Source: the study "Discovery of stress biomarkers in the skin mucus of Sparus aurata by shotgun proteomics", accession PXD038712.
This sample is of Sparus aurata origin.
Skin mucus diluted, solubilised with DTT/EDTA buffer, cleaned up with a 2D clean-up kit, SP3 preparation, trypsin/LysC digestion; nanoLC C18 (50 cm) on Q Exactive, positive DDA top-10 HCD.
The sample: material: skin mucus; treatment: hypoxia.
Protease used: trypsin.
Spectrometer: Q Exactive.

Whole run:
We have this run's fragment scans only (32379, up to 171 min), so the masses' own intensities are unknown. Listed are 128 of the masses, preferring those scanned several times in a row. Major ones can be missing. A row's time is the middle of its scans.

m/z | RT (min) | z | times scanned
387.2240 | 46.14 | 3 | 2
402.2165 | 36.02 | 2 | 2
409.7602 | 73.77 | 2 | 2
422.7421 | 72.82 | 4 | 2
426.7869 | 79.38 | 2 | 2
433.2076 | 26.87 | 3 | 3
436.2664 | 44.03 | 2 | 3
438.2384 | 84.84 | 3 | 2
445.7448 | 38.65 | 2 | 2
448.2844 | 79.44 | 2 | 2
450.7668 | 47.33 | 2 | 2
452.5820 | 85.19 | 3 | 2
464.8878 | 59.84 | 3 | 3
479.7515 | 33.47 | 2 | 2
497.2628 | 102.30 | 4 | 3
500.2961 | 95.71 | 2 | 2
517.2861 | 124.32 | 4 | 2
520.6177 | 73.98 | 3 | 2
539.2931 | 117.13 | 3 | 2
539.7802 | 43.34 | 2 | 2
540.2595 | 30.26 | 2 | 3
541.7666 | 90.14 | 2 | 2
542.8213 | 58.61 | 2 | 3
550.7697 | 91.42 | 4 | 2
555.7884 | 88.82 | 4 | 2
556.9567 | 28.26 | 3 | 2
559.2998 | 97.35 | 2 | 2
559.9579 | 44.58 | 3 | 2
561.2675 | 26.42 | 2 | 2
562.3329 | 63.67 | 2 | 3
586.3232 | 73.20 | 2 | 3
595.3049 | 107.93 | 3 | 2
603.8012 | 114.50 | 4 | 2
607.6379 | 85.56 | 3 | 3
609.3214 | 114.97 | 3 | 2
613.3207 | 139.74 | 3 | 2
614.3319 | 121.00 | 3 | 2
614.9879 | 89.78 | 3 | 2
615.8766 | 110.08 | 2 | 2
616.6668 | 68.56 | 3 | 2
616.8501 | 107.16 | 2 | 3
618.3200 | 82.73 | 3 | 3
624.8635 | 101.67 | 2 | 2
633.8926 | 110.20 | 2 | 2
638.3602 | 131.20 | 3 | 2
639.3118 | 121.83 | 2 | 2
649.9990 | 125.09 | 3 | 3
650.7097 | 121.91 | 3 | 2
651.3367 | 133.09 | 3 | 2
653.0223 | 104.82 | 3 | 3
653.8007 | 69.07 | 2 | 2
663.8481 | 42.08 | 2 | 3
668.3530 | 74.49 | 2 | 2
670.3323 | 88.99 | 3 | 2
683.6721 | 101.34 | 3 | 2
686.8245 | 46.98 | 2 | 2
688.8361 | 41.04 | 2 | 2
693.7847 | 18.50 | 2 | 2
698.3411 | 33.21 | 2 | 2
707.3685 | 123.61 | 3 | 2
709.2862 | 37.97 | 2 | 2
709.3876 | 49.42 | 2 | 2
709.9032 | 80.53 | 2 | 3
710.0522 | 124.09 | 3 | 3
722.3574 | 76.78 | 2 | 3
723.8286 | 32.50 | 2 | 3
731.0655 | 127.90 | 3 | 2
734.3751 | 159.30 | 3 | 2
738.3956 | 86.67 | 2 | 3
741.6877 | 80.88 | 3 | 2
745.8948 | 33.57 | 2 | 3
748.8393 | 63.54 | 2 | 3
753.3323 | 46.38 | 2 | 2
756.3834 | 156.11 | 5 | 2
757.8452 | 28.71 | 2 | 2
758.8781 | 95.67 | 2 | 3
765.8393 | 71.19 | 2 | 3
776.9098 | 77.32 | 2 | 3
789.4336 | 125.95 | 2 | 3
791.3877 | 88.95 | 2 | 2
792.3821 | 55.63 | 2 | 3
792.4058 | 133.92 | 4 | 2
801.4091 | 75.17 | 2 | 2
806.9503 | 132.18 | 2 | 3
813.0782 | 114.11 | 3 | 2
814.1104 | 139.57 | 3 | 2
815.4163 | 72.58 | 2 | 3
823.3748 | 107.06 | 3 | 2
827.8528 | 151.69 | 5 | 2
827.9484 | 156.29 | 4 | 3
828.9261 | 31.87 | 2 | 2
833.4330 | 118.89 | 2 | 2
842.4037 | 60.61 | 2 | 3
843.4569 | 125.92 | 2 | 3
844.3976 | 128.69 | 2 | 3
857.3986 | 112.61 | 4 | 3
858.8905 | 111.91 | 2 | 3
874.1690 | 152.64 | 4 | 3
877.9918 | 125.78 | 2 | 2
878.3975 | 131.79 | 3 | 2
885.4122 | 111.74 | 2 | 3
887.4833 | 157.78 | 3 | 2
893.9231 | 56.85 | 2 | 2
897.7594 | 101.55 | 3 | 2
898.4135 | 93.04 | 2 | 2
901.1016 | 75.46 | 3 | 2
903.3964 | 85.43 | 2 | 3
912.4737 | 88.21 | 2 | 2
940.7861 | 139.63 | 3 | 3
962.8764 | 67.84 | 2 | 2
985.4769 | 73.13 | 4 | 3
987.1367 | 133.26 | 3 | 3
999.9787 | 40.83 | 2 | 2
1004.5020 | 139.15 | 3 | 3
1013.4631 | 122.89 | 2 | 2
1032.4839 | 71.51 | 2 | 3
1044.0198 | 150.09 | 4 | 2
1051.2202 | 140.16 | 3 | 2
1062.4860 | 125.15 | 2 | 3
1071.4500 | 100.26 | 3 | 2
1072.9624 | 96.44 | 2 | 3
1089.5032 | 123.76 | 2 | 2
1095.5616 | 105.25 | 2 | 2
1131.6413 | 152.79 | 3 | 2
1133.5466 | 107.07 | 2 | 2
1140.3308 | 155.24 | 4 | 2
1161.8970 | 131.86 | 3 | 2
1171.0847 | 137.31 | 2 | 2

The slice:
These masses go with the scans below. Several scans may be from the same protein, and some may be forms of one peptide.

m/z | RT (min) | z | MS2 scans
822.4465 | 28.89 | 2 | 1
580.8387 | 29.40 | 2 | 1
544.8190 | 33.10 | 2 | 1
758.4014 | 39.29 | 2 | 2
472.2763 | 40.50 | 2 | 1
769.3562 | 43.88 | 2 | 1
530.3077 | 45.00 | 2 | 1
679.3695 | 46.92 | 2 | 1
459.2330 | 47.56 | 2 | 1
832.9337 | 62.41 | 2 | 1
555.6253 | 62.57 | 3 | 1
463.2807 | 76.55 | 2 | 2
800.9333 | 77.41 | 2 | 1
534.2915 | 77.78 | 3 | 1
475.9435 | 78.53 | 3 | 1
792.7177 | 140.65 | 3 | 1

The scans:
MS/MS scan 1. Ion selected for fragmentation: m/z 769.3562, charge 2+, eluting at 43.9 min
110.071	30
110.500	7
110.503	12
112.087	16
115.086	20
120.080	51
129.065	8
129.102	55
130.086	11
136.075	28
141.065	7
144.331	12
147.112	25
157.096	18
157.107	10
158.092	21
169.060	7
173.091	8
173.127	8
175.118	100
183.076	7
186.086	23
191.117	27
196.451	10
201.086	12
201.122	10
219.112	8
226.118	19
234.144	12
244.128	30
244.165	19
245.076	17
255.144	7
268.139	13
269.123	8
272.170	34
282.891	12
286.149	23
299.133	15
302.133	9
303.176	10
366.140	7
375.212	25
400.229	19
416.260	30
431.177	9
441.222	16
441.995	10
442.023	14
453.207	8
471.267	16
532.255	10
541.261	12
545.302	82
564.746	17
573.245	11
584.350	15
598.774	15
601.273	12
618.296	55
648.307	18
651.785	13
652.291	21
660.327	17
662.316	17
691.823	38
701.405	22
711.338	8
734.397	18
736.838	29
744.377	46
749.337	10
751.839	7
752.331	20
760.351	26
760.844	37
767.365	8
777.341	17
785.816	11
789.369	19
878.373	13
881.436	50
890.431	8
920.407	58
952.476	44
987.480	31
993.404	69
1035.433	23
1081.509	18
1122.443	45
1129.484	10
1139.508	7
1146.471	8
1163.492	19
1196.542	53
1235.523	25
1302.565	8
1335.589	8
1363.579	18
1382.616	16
Matches: {"FARQDMEDEIQR": "99%"}
Interpreted peaks: 175.118 y1, 545.302 y4, 993.404 b8, 920.407 y7, 618.296 b5, 120.080 imm F, 1122.443 b9, 760.844 p-NH3++, 416.260 y3, 191.117 a2, 760.351 p-H2O++, 375.212 b3, 1235.523 b10, 1035.433 y8, 286.149 y2-NH3, 158.092 y1-NH3, 652.291 y10-NH3++ 13C, 1163.492 y9, 789.369 y6, 1363.579 b11, 245.076 int(ED), 660.327 y5, 112.087 imm R-NH3, 651.785 y10-NH3++, 878.373 b7, 601.273 b5-NH3, 573.245 y9-H2O++, 749.337 b6, 303.176 y2, 157.107 y1-H2O, 431.177 b7-NH3++, 219.112 b2, 1302.565 y10-NH3, 1335.589 a11, 1146.471 y9-NH3
Apparently also in the isolation window: GVSVDEAHC[+57.0215]LAGAPR, 2+, precursor 769.87. Ions: 157.096 b2, 244.128 b3, 272.170 y2, 400.229 y4, 471.267 y5, 584.350 y6, 744.377 y7, 881.436 y8, 952.476 y9, 1081.509 y10, 1139.508 b11, 1196.542 y11

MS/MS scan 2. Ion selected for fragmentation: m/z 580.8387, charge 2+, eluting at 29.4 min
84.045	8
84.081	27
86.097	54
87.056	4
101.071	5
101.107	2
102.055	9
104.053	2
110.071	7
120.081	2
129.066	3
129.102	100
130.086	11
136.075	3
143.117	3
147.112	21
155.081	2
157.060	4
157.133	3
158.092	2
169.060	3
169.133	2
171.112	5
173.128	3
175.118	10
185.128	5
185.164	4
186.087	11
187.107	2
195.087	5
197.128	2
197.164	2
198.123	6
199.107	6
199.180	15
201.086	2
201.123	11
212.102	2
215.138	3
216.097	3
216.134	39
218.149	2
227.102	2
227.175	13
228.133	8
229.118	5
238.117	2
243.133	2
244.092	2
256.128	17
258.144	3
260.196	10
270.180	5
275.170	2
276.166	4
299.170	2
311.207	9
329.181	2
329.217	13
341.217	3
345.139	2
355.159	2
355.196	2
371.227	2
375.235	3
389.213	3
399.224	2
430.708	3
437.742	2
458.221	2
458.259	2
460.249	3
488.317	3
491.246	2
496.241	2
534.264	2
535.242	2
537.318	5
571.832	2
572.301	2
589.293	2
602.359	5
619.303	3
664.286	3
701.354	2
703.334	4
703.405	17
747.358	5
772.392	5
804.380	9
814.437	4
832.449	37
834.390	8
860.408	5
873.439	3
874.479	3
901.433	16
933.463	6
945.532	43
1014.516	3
Matches: {"SKIETNLVTR": "90%"}
Interpreted peaks: 86.097 imm L/I, 945.532 y8, 216.134 b2, 832.449 y7, 84.081 imm K-NH3, 703.405 y6, 329.217 b3, 175.118 y1, 102.055 imm E, 311.207 b3-H2O, 84.045 imm E-H2O, 199.107 b2-NH3, 198.123 b2-H2O, 602.359 y5, 537.318 y9++, 87.056 imm N, 276.166 y2, 814.437 y7-H2O, 375.235 y3, 488.317 y4, 345.139 int(ETN), 458.259 b4, 571.832 p-H2O++, 371.227 int(KIE), 101.107 imm K, 158.092 y1-NH3, 458.221 int(IETN), 329.181 int(TNL)
Apparently also in the isolation window: LLVSGAGASQEK, 2+, precursor 580.32. Ions: 147.112 y1, 227.175 b2, 491.246 y4, 619.303 y6, 747.358 y8, 834.390 y9, 933.463 y10

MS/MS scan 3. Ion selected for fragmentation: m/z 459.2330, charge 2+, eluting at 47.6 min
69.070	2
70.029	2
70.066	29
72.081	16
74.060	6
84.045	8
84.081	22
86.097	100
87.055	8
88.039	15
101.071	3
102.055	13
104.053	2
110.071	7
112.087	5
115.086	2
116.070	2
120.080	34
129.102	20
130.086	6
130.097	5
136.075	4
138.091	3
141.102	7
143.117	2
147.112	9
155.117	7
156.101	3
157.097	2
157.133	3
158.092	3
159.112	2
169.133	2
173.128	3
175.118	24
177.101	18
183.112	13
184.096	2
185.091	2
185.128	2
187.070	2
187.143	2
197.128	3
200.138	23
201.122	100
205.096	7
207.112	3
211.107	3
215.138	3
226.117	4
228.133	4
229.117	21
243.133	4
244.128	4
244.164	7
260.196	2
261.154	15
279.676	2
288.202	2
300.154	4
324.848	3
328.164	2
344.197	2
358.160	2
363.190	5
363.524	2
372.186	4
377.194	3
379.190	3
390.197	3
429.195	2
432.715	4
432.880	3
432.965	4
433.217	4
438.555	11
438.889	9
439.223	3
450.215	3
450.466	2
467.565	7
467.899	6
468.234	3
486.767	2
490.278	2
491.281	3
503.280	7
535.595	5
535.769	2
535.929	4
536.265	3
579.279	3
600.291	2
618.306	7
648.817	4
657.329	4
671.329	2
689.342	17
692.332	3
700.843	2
Matches: {"DLADLENK": "99%"}
Interpreted peaks: 201.122 a2, 86.097 imm L/I, 84.081 imm K-NH3, 229.117 b2, 129.102 y1-H2O, 689.342 y6, 261.154 y2, 88.039 a1, 102.055 imm E, 147.112 y1, 84.045 imm E-H2O, 87.055 imm N, 503.280 y4, 618.306 y5, 130.086 y1-NH3, 300.154 b3, 372.186 y3-H2O, 244.128 y2-NH3, 390.197 y3, 211.107 b2-H2O, 600.291 y5-H2O, 429.195 int(ADLE), 358.160 int(DLE), 671.329 y6-H2O

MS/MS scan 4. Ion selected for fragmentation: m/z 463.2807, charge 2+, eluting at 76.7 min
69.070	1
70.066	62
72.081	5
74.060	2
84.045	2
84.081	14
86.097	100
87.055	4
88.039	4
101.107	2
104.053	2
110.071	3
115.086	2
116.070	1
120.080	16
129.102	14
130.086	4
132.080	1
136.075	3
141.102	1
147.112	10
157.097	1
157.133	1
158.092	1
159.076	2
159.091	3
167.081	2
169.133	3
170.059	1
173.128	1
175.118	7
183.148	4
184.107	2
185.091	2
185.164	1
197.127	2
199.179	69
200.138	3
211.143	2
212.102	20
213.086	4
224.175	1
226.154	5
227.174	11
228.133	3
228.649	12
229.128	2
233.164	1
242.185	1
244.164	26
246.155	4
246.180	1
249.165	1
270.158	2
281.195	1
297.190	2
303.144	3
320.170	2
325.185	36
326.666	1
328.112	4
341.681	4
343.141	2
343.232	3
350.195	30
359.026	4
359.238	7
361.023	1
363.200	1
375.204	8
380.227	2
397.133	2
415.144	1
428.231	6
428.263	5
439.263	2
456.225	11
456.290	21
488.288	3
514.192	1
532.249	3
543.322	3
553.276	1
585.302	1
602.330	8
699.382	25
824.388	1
Matches: {"LIPNIMPK": "99%"}
Interpreted peaks: 86.097 imm L/I, 199.179 a2, 70.066 imm P, 325.185 int(IPN), 350.195 y6++, 244.164 y2, 699.382 y6, 212.102 int(PN), 129.102 y1-H2O, 84.081 imm K-NH3, 456.225 int(PNIM), 227.174 b2, 147.112 y1, 375.204 y3, 602.330 y5, 226.154 y2-H2O, 341.681 y6-NH3++, 183.148 int(IP-CO), 130.086 y1-NH3, 87.055 imm N, 488.288 y4, 200.138 int(NI-CO), 228.133 int(NI), 101.107 imm K, 211.143 int(IP), 104.053 imm M, 184.107 int(PN-CO), 553.276 int(PNIMP), 585.302 y5-NH3

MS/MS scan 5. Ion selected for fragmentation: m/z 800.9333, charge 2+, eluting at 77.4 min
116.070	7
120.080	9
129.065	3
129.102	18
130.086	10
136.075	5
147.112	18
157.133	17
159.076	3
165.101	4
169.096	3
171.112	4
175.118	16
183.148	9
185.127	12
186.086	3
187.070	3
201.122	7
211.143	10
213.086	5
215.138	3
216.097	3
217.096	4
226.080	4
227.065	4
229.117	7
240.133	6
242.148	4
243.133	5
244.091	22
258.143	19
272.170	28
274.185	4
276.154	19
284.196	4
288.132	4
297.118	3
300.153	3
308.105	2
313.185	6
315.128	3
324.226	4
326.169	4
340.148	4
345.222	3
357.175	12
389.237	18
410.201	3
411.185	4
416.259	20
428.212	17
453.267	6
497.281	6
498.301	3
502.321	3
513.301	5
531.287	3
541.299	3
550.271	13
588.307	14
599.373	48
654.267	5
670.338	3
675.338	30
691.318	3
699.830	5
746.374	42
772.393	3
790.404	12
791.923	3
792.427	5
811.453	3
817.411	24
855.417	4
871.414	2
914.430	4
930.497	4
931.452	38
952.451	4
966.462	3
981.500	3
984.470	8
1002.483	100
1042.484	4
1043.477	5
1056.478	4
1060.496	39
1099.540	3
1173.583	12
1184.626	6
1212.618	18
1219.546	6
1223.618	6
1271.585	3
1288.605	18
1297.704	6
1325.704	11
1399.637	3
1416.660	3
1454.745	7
Matches: {"EVIRYEPDPLLEK": "99%"}
Interpreted peaks: 1002.483 b8, 599.373 y5, 258.143 y2-H2O, 276.154 y2, 389.237 y3, 129.102 y1-H2O, 1212.618 b10, 147.112 y1, 550.271 b9++, 790.404 b6, 1325.704 b11, 130.086 y1-NH3, 984.470 b8-H2O, 1454.745 b12, 229.117 b2, 201.122 a2, 1184.626 a10, 1297.704 a11, 453.267 int(PLLE), 136.075 imm Y, 792.427 p-H2O++ 13C, 324.226 int(PLL), 326.169 int(DPL), 811.453 y7, 1099.540 b9, 772.393 b6-H2O, 498.301 b4, 502.321 y4, 791.923 p-H2O++
Apparently also in the isolation window: ALQDLENAASGDAAVR, 2+, precursor 800.90. Ions: 175.118 y1, 185.127 b2, 274.185 y2, 313.185 b3, 345.222 y3, 416.259 y4, 428.212 b4, 531.287 y5, 541.299 b5, 588.307 y6, 670.338 b6, 675.338 y7, 746.374 y8, 817.411 y9, 855.417 b8, 931.452 y10, 1060.496 y11, 1173.583 y12, 1288.605 y13, 1416.660 y14

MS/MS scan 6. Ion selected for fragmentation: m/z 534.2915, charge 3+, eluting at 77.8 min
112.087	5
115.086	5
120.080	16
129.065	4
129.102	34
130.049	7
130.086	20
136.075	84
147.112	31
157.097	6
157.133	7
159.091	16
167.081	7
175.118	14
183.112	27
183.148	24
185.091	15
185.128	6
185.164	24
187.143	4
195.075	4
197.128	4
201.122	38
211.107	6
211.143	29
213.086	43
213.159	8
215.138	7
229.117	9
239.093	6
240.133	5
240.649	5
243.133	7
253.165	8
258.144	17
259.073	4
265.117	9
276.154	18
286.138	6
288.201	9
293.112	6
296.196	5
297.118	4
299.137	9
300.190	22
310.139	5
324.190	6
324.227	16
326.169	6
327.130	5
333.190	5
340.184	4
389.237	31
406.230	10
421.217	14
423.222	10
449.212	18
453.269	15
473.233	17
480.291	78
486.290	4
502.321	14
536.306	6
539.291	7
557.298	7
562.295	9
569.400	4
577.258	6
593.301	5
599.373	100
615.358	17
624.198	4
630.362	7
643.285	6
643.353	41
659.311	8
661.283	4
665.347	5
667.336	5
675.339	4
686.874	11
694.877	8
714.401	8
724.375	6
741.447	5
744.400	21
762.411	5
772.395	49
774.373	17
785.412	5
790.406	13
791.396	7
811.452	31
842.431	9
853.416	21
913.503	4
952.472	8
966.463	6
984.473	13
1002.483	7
The same neutral mass as scan 5, in a different charge state and at about the same time. Shared peaks include that scan's b6, b8, y1, y2, y3, y4, y5 and y7.
Matches: {"EVIRYEPDPLLEK": "99%"}
Interpreted peaks: 599.373 y5, 136.075 imm Y, 480.291 b4-H2O, 772.395 b6-H2O, 213.086 int(PD), 643.353 b5-H2O, 201.122 a2, 129.102 y1-H2O, 147.112 y1, 811.452 y7, 389.237 y3, 211.143 int(PL), 185.164 int(VI-CO), 183.148 int(PL-CO), 300.190 y5++, 130.086 y1-NH3, 276.154 y2, 449.212 int(RYE), 258.144 y2-H2O, 324.227 int(PLL), 185.091 int(PD-CO), 453.269 int(PLLE), 502.321 y4, 984.473 b8-H2O, 790.406 b6, 686.874 y11++, 423.222 int(PDPL), 406.230 y7++, 562.295 int(IRYE), 265.117 int(YE-CO), 229.117 b2, 714.401 y6, 213.159 int(VI), 243.133 int(LE), 215.138 int(LE-CO), 1002.483 b8, 326.169 int(DPL), 211.107 b2-H2O, 293.112 int(YE), 324.190 b3-H2O, 536.306 int(PDPLL), 762.411 a6, 665.347 int(PDPLLE), 310.139 int(PDP), 240.649 b4-H2O++, 112.087 imm R-NH3

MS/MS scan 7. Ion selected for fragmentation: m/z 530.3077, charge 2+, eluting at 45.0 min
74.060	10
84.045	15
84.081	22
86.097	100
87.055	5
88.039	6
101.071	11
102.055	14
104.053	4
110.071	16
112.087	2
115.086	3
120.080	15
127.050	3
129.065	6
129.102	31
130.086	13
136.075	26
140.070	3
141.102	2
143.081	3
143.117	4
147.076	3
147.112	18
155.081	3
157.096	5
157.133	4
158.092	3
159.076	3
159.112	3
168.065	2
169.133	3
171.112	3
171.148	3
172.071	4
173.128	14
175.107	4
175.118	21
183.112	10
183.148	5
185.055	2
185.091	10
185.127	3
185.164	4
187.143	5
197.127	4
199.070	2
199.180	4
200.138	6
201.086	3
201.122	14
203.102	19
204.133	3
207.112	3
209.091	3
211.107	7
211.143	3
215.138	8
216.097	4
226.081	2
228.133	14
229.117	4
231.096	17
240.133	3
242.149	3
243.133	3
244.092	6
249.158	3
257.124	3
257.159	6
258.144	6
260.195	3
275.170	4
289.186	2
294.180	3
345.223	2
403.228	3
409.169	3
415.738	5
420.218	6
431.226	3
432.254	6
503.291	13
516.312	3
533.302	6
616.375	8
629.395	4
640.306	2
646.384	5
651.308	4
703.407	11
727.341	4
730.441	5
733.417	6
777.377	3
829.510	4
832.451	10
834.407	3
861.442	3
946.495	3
Matches: {"TEVTILQQK": "99%"}
Interpreted peaks: 86.097 imm L/I, 129.102 y1-H2O, 84.081 imm K-NH3, 203.102 a2, 147.112 y1, 231.096 b2, 84.045 imm E-H2O, 102.055 imm E, 130.086 y1-NH3, 101.071 imm Q, 74.060 a1, 258.144 y2-NH3, 257.159 y2-H2O, 730.441 y6, 629.395 y5, 829.510 y7, 275.170 y2, 516.312 y4, 403.228 y3

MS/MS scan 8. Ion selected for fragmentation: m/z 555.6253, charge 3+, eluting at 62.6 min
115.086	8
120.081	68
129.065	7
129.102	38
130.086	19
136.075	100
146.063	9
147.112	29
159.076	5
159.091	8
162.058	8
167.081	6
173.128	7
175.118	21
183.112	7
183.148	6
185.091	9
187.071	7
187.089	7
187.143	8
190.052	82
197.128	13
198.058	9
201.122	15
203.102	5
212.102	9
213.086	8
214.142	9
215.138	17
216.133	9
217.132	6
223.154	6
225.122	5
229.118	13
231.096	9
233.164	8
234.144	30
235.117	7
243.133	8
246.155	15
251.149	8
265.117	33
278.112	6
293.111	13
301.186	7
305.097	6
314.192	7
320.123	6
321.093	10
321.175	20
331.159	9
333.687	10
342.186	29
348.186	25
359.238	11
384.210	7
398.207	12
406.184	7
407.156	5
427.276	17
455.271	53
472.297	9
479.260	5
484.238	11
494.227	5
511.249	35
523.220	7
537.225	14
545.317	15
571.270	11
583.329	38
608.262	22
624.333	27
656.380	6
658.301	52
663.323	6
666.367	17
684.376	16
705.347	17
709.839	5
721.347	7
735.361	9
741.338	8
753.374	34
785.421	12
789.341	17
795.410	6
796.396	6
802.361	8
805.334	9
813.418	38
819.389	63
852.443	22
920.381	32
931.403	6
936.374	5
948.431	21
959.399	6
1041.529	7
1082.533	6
Matches: {"RNAIQTEVELYNSK": "99%"}
Interpreted peaks: 136.075 imm Y, 455.271 b4, 129.102 y1-H2O, 583.329 b5, 813.418 b7, 511.249 y4, 753.374 y6, 234.144 y2, 342.186 b3, 147.112 y1, 624.333 y5, 348.186 y3, 852.443 y7, 130.086 y1-NH3, 666.367 b6-H2O, 427.276 a4, 684.376 b6, 398.207 b7-H2O++, 785.421 a7, 333.687 b6-H2O++, 216.133 y2-H2O, 331.159 y3-NH3, 735.361 y6-H2O, 314.192 a3, 1041.529 b9, 1082.533 y9, 656.380 a6, 796.396 b7-NH3, 795.410 b7-H2O, 494.227 y4-NH3

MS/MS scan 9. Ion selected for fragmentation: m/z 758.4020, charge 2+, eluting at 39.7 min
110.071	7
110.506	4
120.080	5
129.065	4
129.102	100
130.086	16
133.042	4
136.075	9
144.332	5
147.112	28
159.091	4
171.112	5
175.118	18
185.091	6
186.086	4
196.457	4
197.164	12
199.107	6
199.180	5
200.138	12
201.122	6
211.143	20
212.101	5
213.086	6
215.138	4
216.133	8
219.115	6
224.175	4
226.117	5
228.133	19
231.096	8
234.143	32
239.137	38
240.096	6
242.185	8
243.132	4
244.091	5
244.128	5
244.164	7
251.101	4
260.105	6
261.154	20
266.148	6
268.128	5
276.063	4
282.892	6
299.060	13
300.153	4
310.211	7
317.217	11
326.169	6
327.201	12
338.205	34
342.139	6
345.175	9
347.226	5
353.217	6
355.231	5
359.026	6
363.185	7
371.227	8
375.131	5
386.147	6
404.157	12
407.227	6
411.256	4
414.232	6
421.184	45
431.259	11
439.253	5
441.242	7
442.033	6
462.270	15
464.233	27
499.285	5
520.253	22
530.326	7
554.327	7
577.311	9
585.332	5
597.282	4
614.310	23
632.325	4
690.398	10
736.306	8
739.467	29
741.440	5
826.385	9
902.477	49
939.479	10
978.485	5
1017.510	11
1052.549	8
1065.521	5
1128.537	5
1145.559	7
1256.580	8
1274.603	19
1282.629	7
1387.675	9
Matches: {"KIEQDPDLITESK": "99%"}
Interpreted peaks: 129.102 y1-H2O, 902.477 y8, 234.143 y2, 147.112 y1, 464.233 y4, 614.310 b5, 1274.603 y11, 130.086 y1-NH3, 1017.510 y9, 939.479 b8, 690.398 y6, 577.311 y5, 826.385 b7, 345.175 y3-H2O, 1387.675 y12, 371.227 b3, 242.185 b2, 1052.549 b9, 216.133 y2-H2O, 1256.580 y11-H2O, 363.185 y3, 1145.559 y10, 326.169 int(PDL), 353.217 b3-H2O, 1128.537 y10-NH3, 439.253 int(PDLI), 499.285 b4, 597.282 b5-NH3, 224.175 b2-H2O

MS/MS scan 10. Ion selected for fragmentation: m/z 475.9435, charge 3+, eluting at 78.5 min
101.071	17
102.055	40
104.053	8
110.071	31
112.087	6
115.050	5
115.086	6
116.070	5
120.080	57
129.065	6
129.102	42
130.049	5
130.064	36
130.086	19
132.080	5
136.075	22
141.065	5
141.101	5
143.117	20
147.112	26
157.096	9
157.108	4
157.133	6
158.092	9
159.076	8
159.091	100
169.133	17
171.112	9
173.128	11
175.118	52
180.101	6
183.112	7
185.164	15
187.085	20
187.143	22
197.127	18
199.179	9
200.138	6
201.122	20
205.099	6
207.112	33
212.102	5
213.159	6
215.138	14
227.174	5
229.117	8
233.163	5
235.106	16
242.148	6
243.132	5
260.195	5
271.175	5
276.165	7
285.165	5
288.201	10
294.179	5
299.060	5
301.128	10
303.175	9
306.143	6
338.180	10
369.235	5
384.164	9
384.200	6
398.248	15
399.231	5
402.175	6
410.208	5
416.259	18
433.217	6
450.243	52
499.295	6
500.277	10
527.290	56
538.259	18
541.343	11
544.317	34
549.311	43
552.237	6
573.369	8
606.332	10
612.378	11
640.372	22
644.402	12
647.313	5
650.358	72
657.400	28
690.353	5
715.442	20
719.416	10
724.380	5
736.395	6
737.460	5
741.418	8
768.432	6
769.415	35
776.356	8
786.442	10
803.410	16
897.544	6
Matches: {"RQLELELQQLR": "99%"}
Interpreted peaks: 527.290 b4, 175.118 y1, 102.055 imm E, 769.415 b6, 544.317 y4, 657.400 y5, 640.372 b5, 416.259 y3, 101.071 imm Q, 398.248 b3, 612.378 a5, 288.201 y2, 786.442 y6, 158.092 y1-NH3, 741.418 a6, 499.295 a4, 112.087 imm R-NH3, 768.432 y6-H2O, 285.165 b2, 399.231 y3-NH3, 271.175 y2-NH3, 157.108 y1-H2O

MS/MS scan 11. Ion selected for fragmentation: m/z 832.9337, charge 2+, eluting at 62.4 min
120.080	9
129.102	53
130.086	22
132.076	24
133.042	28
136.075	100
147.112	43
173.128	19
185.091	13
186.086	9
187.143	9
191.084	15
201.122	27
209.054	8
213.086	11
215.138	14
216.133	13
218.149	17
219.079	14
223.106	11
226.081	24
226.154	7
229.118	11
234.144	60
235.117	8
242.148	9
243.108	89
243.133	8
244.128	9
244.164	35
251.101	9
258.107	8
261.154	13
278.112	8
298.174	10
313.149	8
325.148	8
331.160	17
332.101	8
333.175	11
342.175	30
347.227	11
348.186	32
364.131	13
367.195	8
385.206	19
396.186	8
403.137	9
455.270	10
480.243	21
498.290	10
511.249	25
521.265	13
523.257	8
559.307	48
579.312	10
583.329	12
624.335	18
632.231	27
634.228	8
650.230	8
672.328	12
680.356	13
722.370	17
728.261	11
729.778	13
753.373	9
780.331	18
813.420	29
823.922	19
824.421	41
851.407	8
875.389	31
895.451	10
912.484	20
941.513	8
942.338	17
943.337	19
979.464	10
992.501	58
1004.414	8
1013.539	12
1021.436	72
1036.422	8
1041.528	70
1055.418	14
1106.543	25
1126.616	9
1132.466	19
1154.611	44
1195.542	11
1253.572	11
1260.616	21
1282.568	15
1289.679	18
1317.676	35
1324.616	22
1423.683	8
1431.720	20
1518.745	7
The same neutral mass as scan 8, in a different charge state and at about the same time. The peaks in common include that scan's b7, b9, y1, y2, y3, y4, y5 and y6.
Matches: {"RNAIQTEVELYNSK": "99%"}
Interpreted peaks: 136.075 imm Y, 1041.528 b9, 234.144 y2, 129.102 y1-H2O, 1154.611 b10, 147.112 y1, 824.421 p-NH3++, 1317.676 b11, 348.186 y3, 813.420 b7, 511.249 y4, 130.086 y1-NH3, 1431.720 b12, 912.484 b8, 823.922 p-H2O++, 1289.679 a11, 624.335 y5, 331.160 y3-NH3, 521.265 b9++, 216.133 y2-H2O, 1013.539 a9, 583.329 b5, 455.270 b4, 895.451 b8-NH3, 753.373 y6, 1126.616 a10, 1518.745 b13

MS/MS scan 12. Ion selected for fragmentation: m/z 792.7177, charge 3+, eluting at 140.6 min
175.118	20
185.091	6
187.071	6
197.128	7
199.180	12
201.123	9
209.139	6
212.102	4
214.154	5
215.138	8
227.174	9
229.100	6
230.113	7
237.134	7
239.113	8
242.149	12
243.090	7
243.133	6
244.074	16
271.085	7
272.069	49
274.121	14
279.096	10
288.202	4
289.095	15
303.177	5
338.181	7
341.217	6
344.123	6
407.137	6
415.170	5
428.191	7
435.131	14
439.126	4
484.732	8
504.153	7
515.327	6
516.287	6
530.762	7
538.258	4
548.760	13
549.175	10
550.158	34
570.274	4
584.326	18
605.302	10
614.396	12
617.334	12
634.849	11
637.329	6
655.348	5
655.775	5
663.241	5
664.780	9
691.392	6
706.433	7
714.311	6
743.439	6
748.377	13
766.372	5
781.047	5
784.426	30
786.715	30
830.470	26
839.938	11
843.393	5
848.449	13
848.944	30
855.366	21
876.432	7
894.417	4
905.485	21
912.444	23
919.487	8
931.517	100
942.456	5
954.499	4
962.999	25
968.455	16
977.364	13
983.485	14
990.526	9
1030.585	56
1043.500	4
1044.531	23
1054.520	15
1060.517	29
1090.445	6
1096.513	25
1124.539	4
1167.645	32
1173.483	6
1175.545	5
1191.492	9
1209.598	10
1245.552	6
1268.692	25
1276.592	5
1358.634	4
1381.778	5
Matches: {"QC[+57.0215]YDLEGEITHVTSEVNILR": "99%"}
Interpreted peaks: 931.517 y8, 1030.585 y9, 272.069 b2-NH3, 550.158 b4-NH3, 1167.645 y10, 784.426 y14++, 848.944 y15++, 786.715 p-H2O+++, 830.470 y7, 1268.692 y11, 962.999 y17++, 1044.531 y18++, 905.485 y16++, 175.118 y1, 584.326 y10++, 289.095 b2, 435.131 b3-NH3, 977.364 b8-H2O, 614.396 y5, 199.180 int(IL-CO), 634.849 y11++, 839.938 y15-H2O++, 279.096 int(YD), 549.175 b4-H2O, 227.174 int(IL), 664.780 b11-H2O++, 201.123 int(VT), 1191.492 b10-H2O, 239.113 int(TH), 215.138 int(IT), 271.085 b2-H2O, 338.181 int(THV), 237.134 int(HV), 197.128 int(IT-H2O), 743.439 y6, 341.217 int(NIL), 1090.445 b9-H2O, 515.327 y4, 243.133 int(LE), 209.139 int(HV-CO), 691.392 y12++, 187.071 int(EG), 714.311 b12-H2O++, 1381.778 y12, 663.241 b5-NH3, 288.202 y2, 439.126 int(C[+57.0215]YD), 1124.539 y19++

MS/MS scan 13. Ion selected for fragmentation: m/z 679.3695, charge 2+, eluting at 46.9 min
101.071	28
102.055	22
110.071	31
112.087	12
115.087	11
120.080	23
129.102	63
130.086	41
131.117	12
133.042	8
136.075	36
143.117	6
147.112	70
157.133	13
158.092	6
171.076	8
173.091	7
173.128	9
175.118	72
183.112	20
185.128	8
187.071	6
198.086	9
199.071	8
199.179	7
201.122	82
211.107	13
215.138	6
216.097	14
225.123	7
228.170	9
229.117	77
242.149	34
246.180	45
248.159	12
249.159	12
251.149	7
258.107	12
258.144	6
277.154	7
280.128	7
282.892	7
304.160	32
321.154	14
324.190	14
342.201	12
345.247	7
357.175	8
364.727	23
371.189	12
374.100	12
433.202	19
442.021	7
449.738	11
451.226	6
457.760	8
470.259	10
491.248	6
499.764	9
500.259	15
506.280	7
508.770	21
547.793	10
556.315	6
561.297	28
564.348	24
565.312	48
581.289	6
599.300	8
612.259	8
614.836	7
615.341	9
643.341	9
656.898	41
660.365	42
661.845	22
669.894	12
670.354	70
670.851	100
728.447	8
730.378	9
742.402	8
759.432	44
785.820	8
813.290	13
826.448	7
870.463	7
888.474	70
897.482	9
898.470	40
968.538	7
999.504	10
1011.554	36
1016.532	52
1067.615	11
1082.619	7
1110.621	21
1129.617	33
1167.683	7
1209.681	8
Matches: {"EVLQEVVKEER": "99%"}
Interpreted peaks: 670.851 p-NH3++, 201.122 a2, 229.117 b2, 175.118 y1, 888.474 y7, 1016.532 y8, 565.312 y9++, 759.432 y6, 660.365 y5, 242.149 int(LQ), 1129.617 y9, 304.160 y2, 101.071 imm Q, 561.297 y4, 102.055 a1, 508.770 y8++, 433.202 y3, 500.259 y8-NH3++, 324.190 b3-H2O, 211.107 b2-H2O, 371.189 int(LQE), 258.107 int(QE), 342.201 b3, 112.087 imm R-NH3, 470.259 b4, 999.504 y8-NH3, 643.341 y5-NH3, 228.170 int(VK), 499.764 y8-H2O++, 599.300 b5, 357.175 int(QEV), 742.402 y6-NH3, 870.463 y7-H2O, 158.092 y1-NH3, 258.144 int(KE), 581.289 b5-H2O

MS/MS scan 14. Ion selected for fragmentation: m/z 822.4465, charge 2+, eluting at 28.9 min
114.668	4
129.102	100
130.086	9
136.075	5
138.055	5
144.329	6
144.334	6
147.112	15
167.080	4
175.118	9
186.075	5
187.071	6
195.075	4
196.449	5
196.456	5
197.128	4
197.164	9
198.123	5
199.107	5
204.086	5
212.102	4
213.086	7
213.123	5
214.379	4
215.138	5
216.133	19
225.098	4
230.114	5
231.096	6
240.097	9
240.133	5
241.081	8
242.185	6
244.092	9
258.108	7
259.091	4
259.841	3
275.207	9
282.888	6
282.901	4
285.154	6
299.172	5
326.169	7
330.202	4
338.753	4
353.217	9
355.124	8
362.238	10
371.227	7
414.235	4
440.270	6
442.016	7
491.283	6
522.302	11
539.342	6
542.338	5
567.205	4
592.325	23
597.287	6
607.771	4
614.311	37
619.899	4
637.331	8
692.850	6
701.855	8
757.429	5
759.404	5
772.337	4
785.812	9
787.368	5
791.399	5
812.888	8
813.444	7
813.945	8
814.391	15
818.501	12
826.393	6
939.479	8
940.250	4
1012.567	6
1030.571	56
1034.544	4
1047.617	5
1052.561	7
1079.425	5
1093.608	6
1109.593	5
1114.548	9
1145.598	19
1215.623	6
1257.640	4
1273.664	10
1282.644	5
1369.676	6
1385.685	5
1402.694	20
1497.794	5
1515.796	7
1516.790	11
Compared with scan 9, the neutral mass is about 128.09 Da heavier. Shared peaks include scan 9's b2, b3, b5, b7, b8, b9 and y1. Moved by the same mass: that scan's y2 to 362.238 (y3 here), y3 to 491.283 (y4 here), y4 to 592.325 (y5 here), y6 to 818.501 (y7 here), y8 to 1030.571 (y9 here).
Matches: {"KIEQDPDLITESKK": "99%"}
Interpreted peaks: 129.102 y1-H2O, 1030.571 y9, 614.311 b5, 592.325 y5, 1402.694 y12, 216.133 int(SK), 1145.598 y10, 147.112 y1, 818.501 y7, 1516.790 y13 13C, 362.238 y3, 1273.664 y11, 353.217 b3-H2O, 130.086 y1-NH3, 244.092 int(QD), 240.097 int(EQ-H2O), 275.207 y2, 701.855 y12++, 939.479 b8, 813.945 p-H2O++ 13C, 637.331 y11++, 1052.561 b9, 371.227 b3, 326.169 int(PDL), 813.444 p-H2O++, 258.108 int(EQ), 1515.796 y13, 213.086 int(DP), 826.393 b7, 491.283 y4, 1369.676 b12, 242.185 b2, 231.096 int(TE), 692.850 y12-H2O++, 597.287 b5-NH3, 1012.567 y9-H2O, 215.138 int(IT), 1385.685 y12-NH3, 198.123 int(SK-H2O), 230.114 int(EQ-CO), 1282.644 b11, 1497.794 b13, 1034.544 b9-H2O, 197.128 int(IT-H2O)

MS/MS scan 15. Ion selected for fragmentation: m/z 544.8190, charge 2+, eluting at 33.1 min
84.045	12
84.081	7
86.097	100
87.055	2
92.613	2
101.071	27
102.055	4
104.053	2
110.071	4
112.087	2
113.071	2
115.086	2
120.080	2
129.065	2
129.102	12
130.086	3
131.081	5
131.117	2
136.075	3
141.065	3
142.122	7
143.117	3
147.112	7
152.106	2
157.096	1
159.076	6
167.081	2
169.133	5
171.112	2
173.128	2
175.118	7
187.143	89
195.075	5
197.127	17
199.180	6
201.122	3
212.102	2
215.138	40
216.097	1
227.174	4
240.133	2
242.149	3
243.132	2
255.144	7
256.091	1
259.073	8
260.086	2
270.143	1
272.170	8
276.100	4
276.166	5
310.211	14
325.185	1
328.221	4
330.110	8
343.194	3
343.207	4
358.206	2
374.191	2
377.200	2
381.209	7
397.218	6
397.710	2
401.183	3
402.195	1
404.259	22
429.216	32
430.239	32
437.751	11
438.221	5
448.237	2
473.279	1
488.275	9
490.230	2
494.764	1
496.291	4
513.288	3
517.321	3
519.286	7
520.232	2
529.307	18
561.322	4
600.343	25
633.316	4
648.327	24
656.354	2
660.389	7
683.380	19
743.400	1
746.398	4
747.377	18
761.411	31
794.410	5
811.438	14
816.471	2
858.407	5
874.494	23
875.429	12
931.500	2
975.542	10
Matches: {"ITILEDTRK": "99%"}
Interpreted peaks: 86.097 imm L/I, 187.143 a2, 215.138 b2, 761.411 y6, 648.327 y5, 874.494 y7, 404.259 y3, 197.127 b2-H2O, 310.211 b3-H2O, 129.102 y1-H2O, 84.045 imm E-H2O, 437.751 y7++, 975.542 y8, 488.275 y8++, 519.286 y4, 147.112 y1, 381.209 y6++, 84.081 imm K-NH3, 199.180 int(IL-CO), 328.221 b3, 227.174 int(IL), 102.055 imm E, 130.086 y1-NH3, 243.132 int(LE), 112.087 imm R-NH3, 743.400 y6-H2O
Apparently also in the isolation window: TLQM[+15.9949]AVSAPR, 2+, precursor 545.29. Ions: 175.118 y1, 272.170 y2, 343.194 b3, 343.207 y3, 430.239 y4, 490.230 b4, 529.307 y5, 600.343 y6, 747.377 y7

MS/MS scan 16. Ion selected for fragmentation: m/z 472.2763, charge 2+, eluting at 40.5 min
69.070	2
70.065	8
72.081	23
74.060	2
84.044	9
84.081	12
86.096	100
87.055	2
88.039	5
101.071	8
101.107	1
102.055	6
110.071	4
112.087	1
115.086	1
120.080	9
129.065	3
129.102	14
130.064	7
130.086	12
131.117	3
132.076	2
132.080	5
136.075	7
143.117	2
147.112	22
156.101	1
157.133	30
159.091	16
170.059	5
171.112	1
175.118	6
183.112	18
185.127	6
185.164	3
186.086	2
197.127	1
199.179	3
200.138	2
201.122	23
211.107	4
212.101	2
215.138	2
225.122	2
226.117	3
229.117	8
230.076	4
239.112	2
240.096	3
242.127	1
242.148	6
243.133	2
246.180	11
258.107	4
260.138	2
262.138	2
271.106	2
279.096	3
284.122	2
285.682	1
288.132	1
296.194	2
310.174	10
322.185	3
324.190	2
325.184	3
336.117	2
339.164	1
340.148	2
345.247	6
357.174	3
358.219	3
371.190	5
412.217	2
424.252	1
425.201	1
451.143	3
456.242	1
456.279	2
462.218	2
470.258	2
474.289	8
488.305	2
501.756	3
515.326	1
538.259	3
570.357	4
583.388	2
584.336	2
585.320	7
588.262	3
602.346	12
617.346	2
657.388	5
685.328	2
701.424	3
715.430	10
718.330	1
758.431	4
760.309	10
Matches: {"EVLQEVVK": "50%", "EVIQEVVK": "50%"}
The I/L forms fit the peaks equally well.
Interpreted peaks (top candidate): 86.096 imm L/I, 72.081 imm V, 201.122 a2, 147.112 y1, 129.102 y1-H2O, 602.346 y5, 84.081 imm K-NH3, 130.086 y1-NH3, 246.180 y2, 715.430 y6, 84.044 imm E-H2O, 101.071 imm Q, 474.289 y4, 229.117 b2, 585.320 y5-NH3, 242.148 int(LQ), 345.247 y3, 102.055 a1, 371.190 int(LQE), 258.107 int(QE), 211.107 b2-H2O, 357.174 int(QEV), 240.096 int(QE-H2O), 358.219 y6++, 324.190 b3-H2O, 470.258 b4, 584.336 y5-H2O, 456.279 y4-H2O, 339.164 int(QEV-H2O), 456.242 int(QEVV), 101.107 imm K

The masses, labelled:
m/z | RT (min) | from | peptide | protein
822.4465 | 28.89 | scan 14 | KIEQDPDLITESKK | evpla
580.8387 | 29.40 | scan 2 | SKIETNLVTR | evpla
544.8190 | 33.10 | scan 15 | ITILEDTRK | evpla
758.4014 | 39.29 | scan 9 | KIEQDPDLITESK | evpla
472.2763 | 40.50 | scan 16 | EVLQEVVK (I or L uncertain) | evpla
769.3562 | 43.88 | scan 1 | FARQDMEDEIQR | evpla
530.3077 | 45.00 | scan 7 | TEVTILQQK | evpla
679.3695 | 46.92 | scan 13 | EVLQEVVKEER | evpla
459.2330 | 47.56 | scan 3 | DLADLENK | evpla
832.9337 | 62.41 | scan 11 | RNAIQTEVELYNSK | evpla
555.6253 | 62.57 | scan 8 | RNAIQTEVELYNSK | evpla
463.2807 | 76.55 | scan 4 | LIPNIMPK | evpla
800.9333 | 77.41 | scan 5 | EVIRYEPDPLLEK | evpla
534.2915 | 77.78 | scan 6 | EVIRYEPDPLLEK | evpla
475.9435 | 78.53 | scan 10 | RQLELELQQLR | evpla
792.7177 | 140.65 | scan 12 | QC[+57.0215]YDLEGEITHVTSEVNILR | evpla

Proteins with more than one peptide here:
- Scans 1, 2, 3, 4, 5, 6, 7, 8, 9, 10, 11, 12, 13, 14, 15 and 16: 14 peptides of Envoplakin a (evpla, A0A671YGU6). These scans cover residues 944-951, 959-981, 1031-1039, 1099-1106, 1114-1127, 1196-1215, 1225-1235, 1279-1301, 1376-1386 and 1521-1532 of its 1991 residues.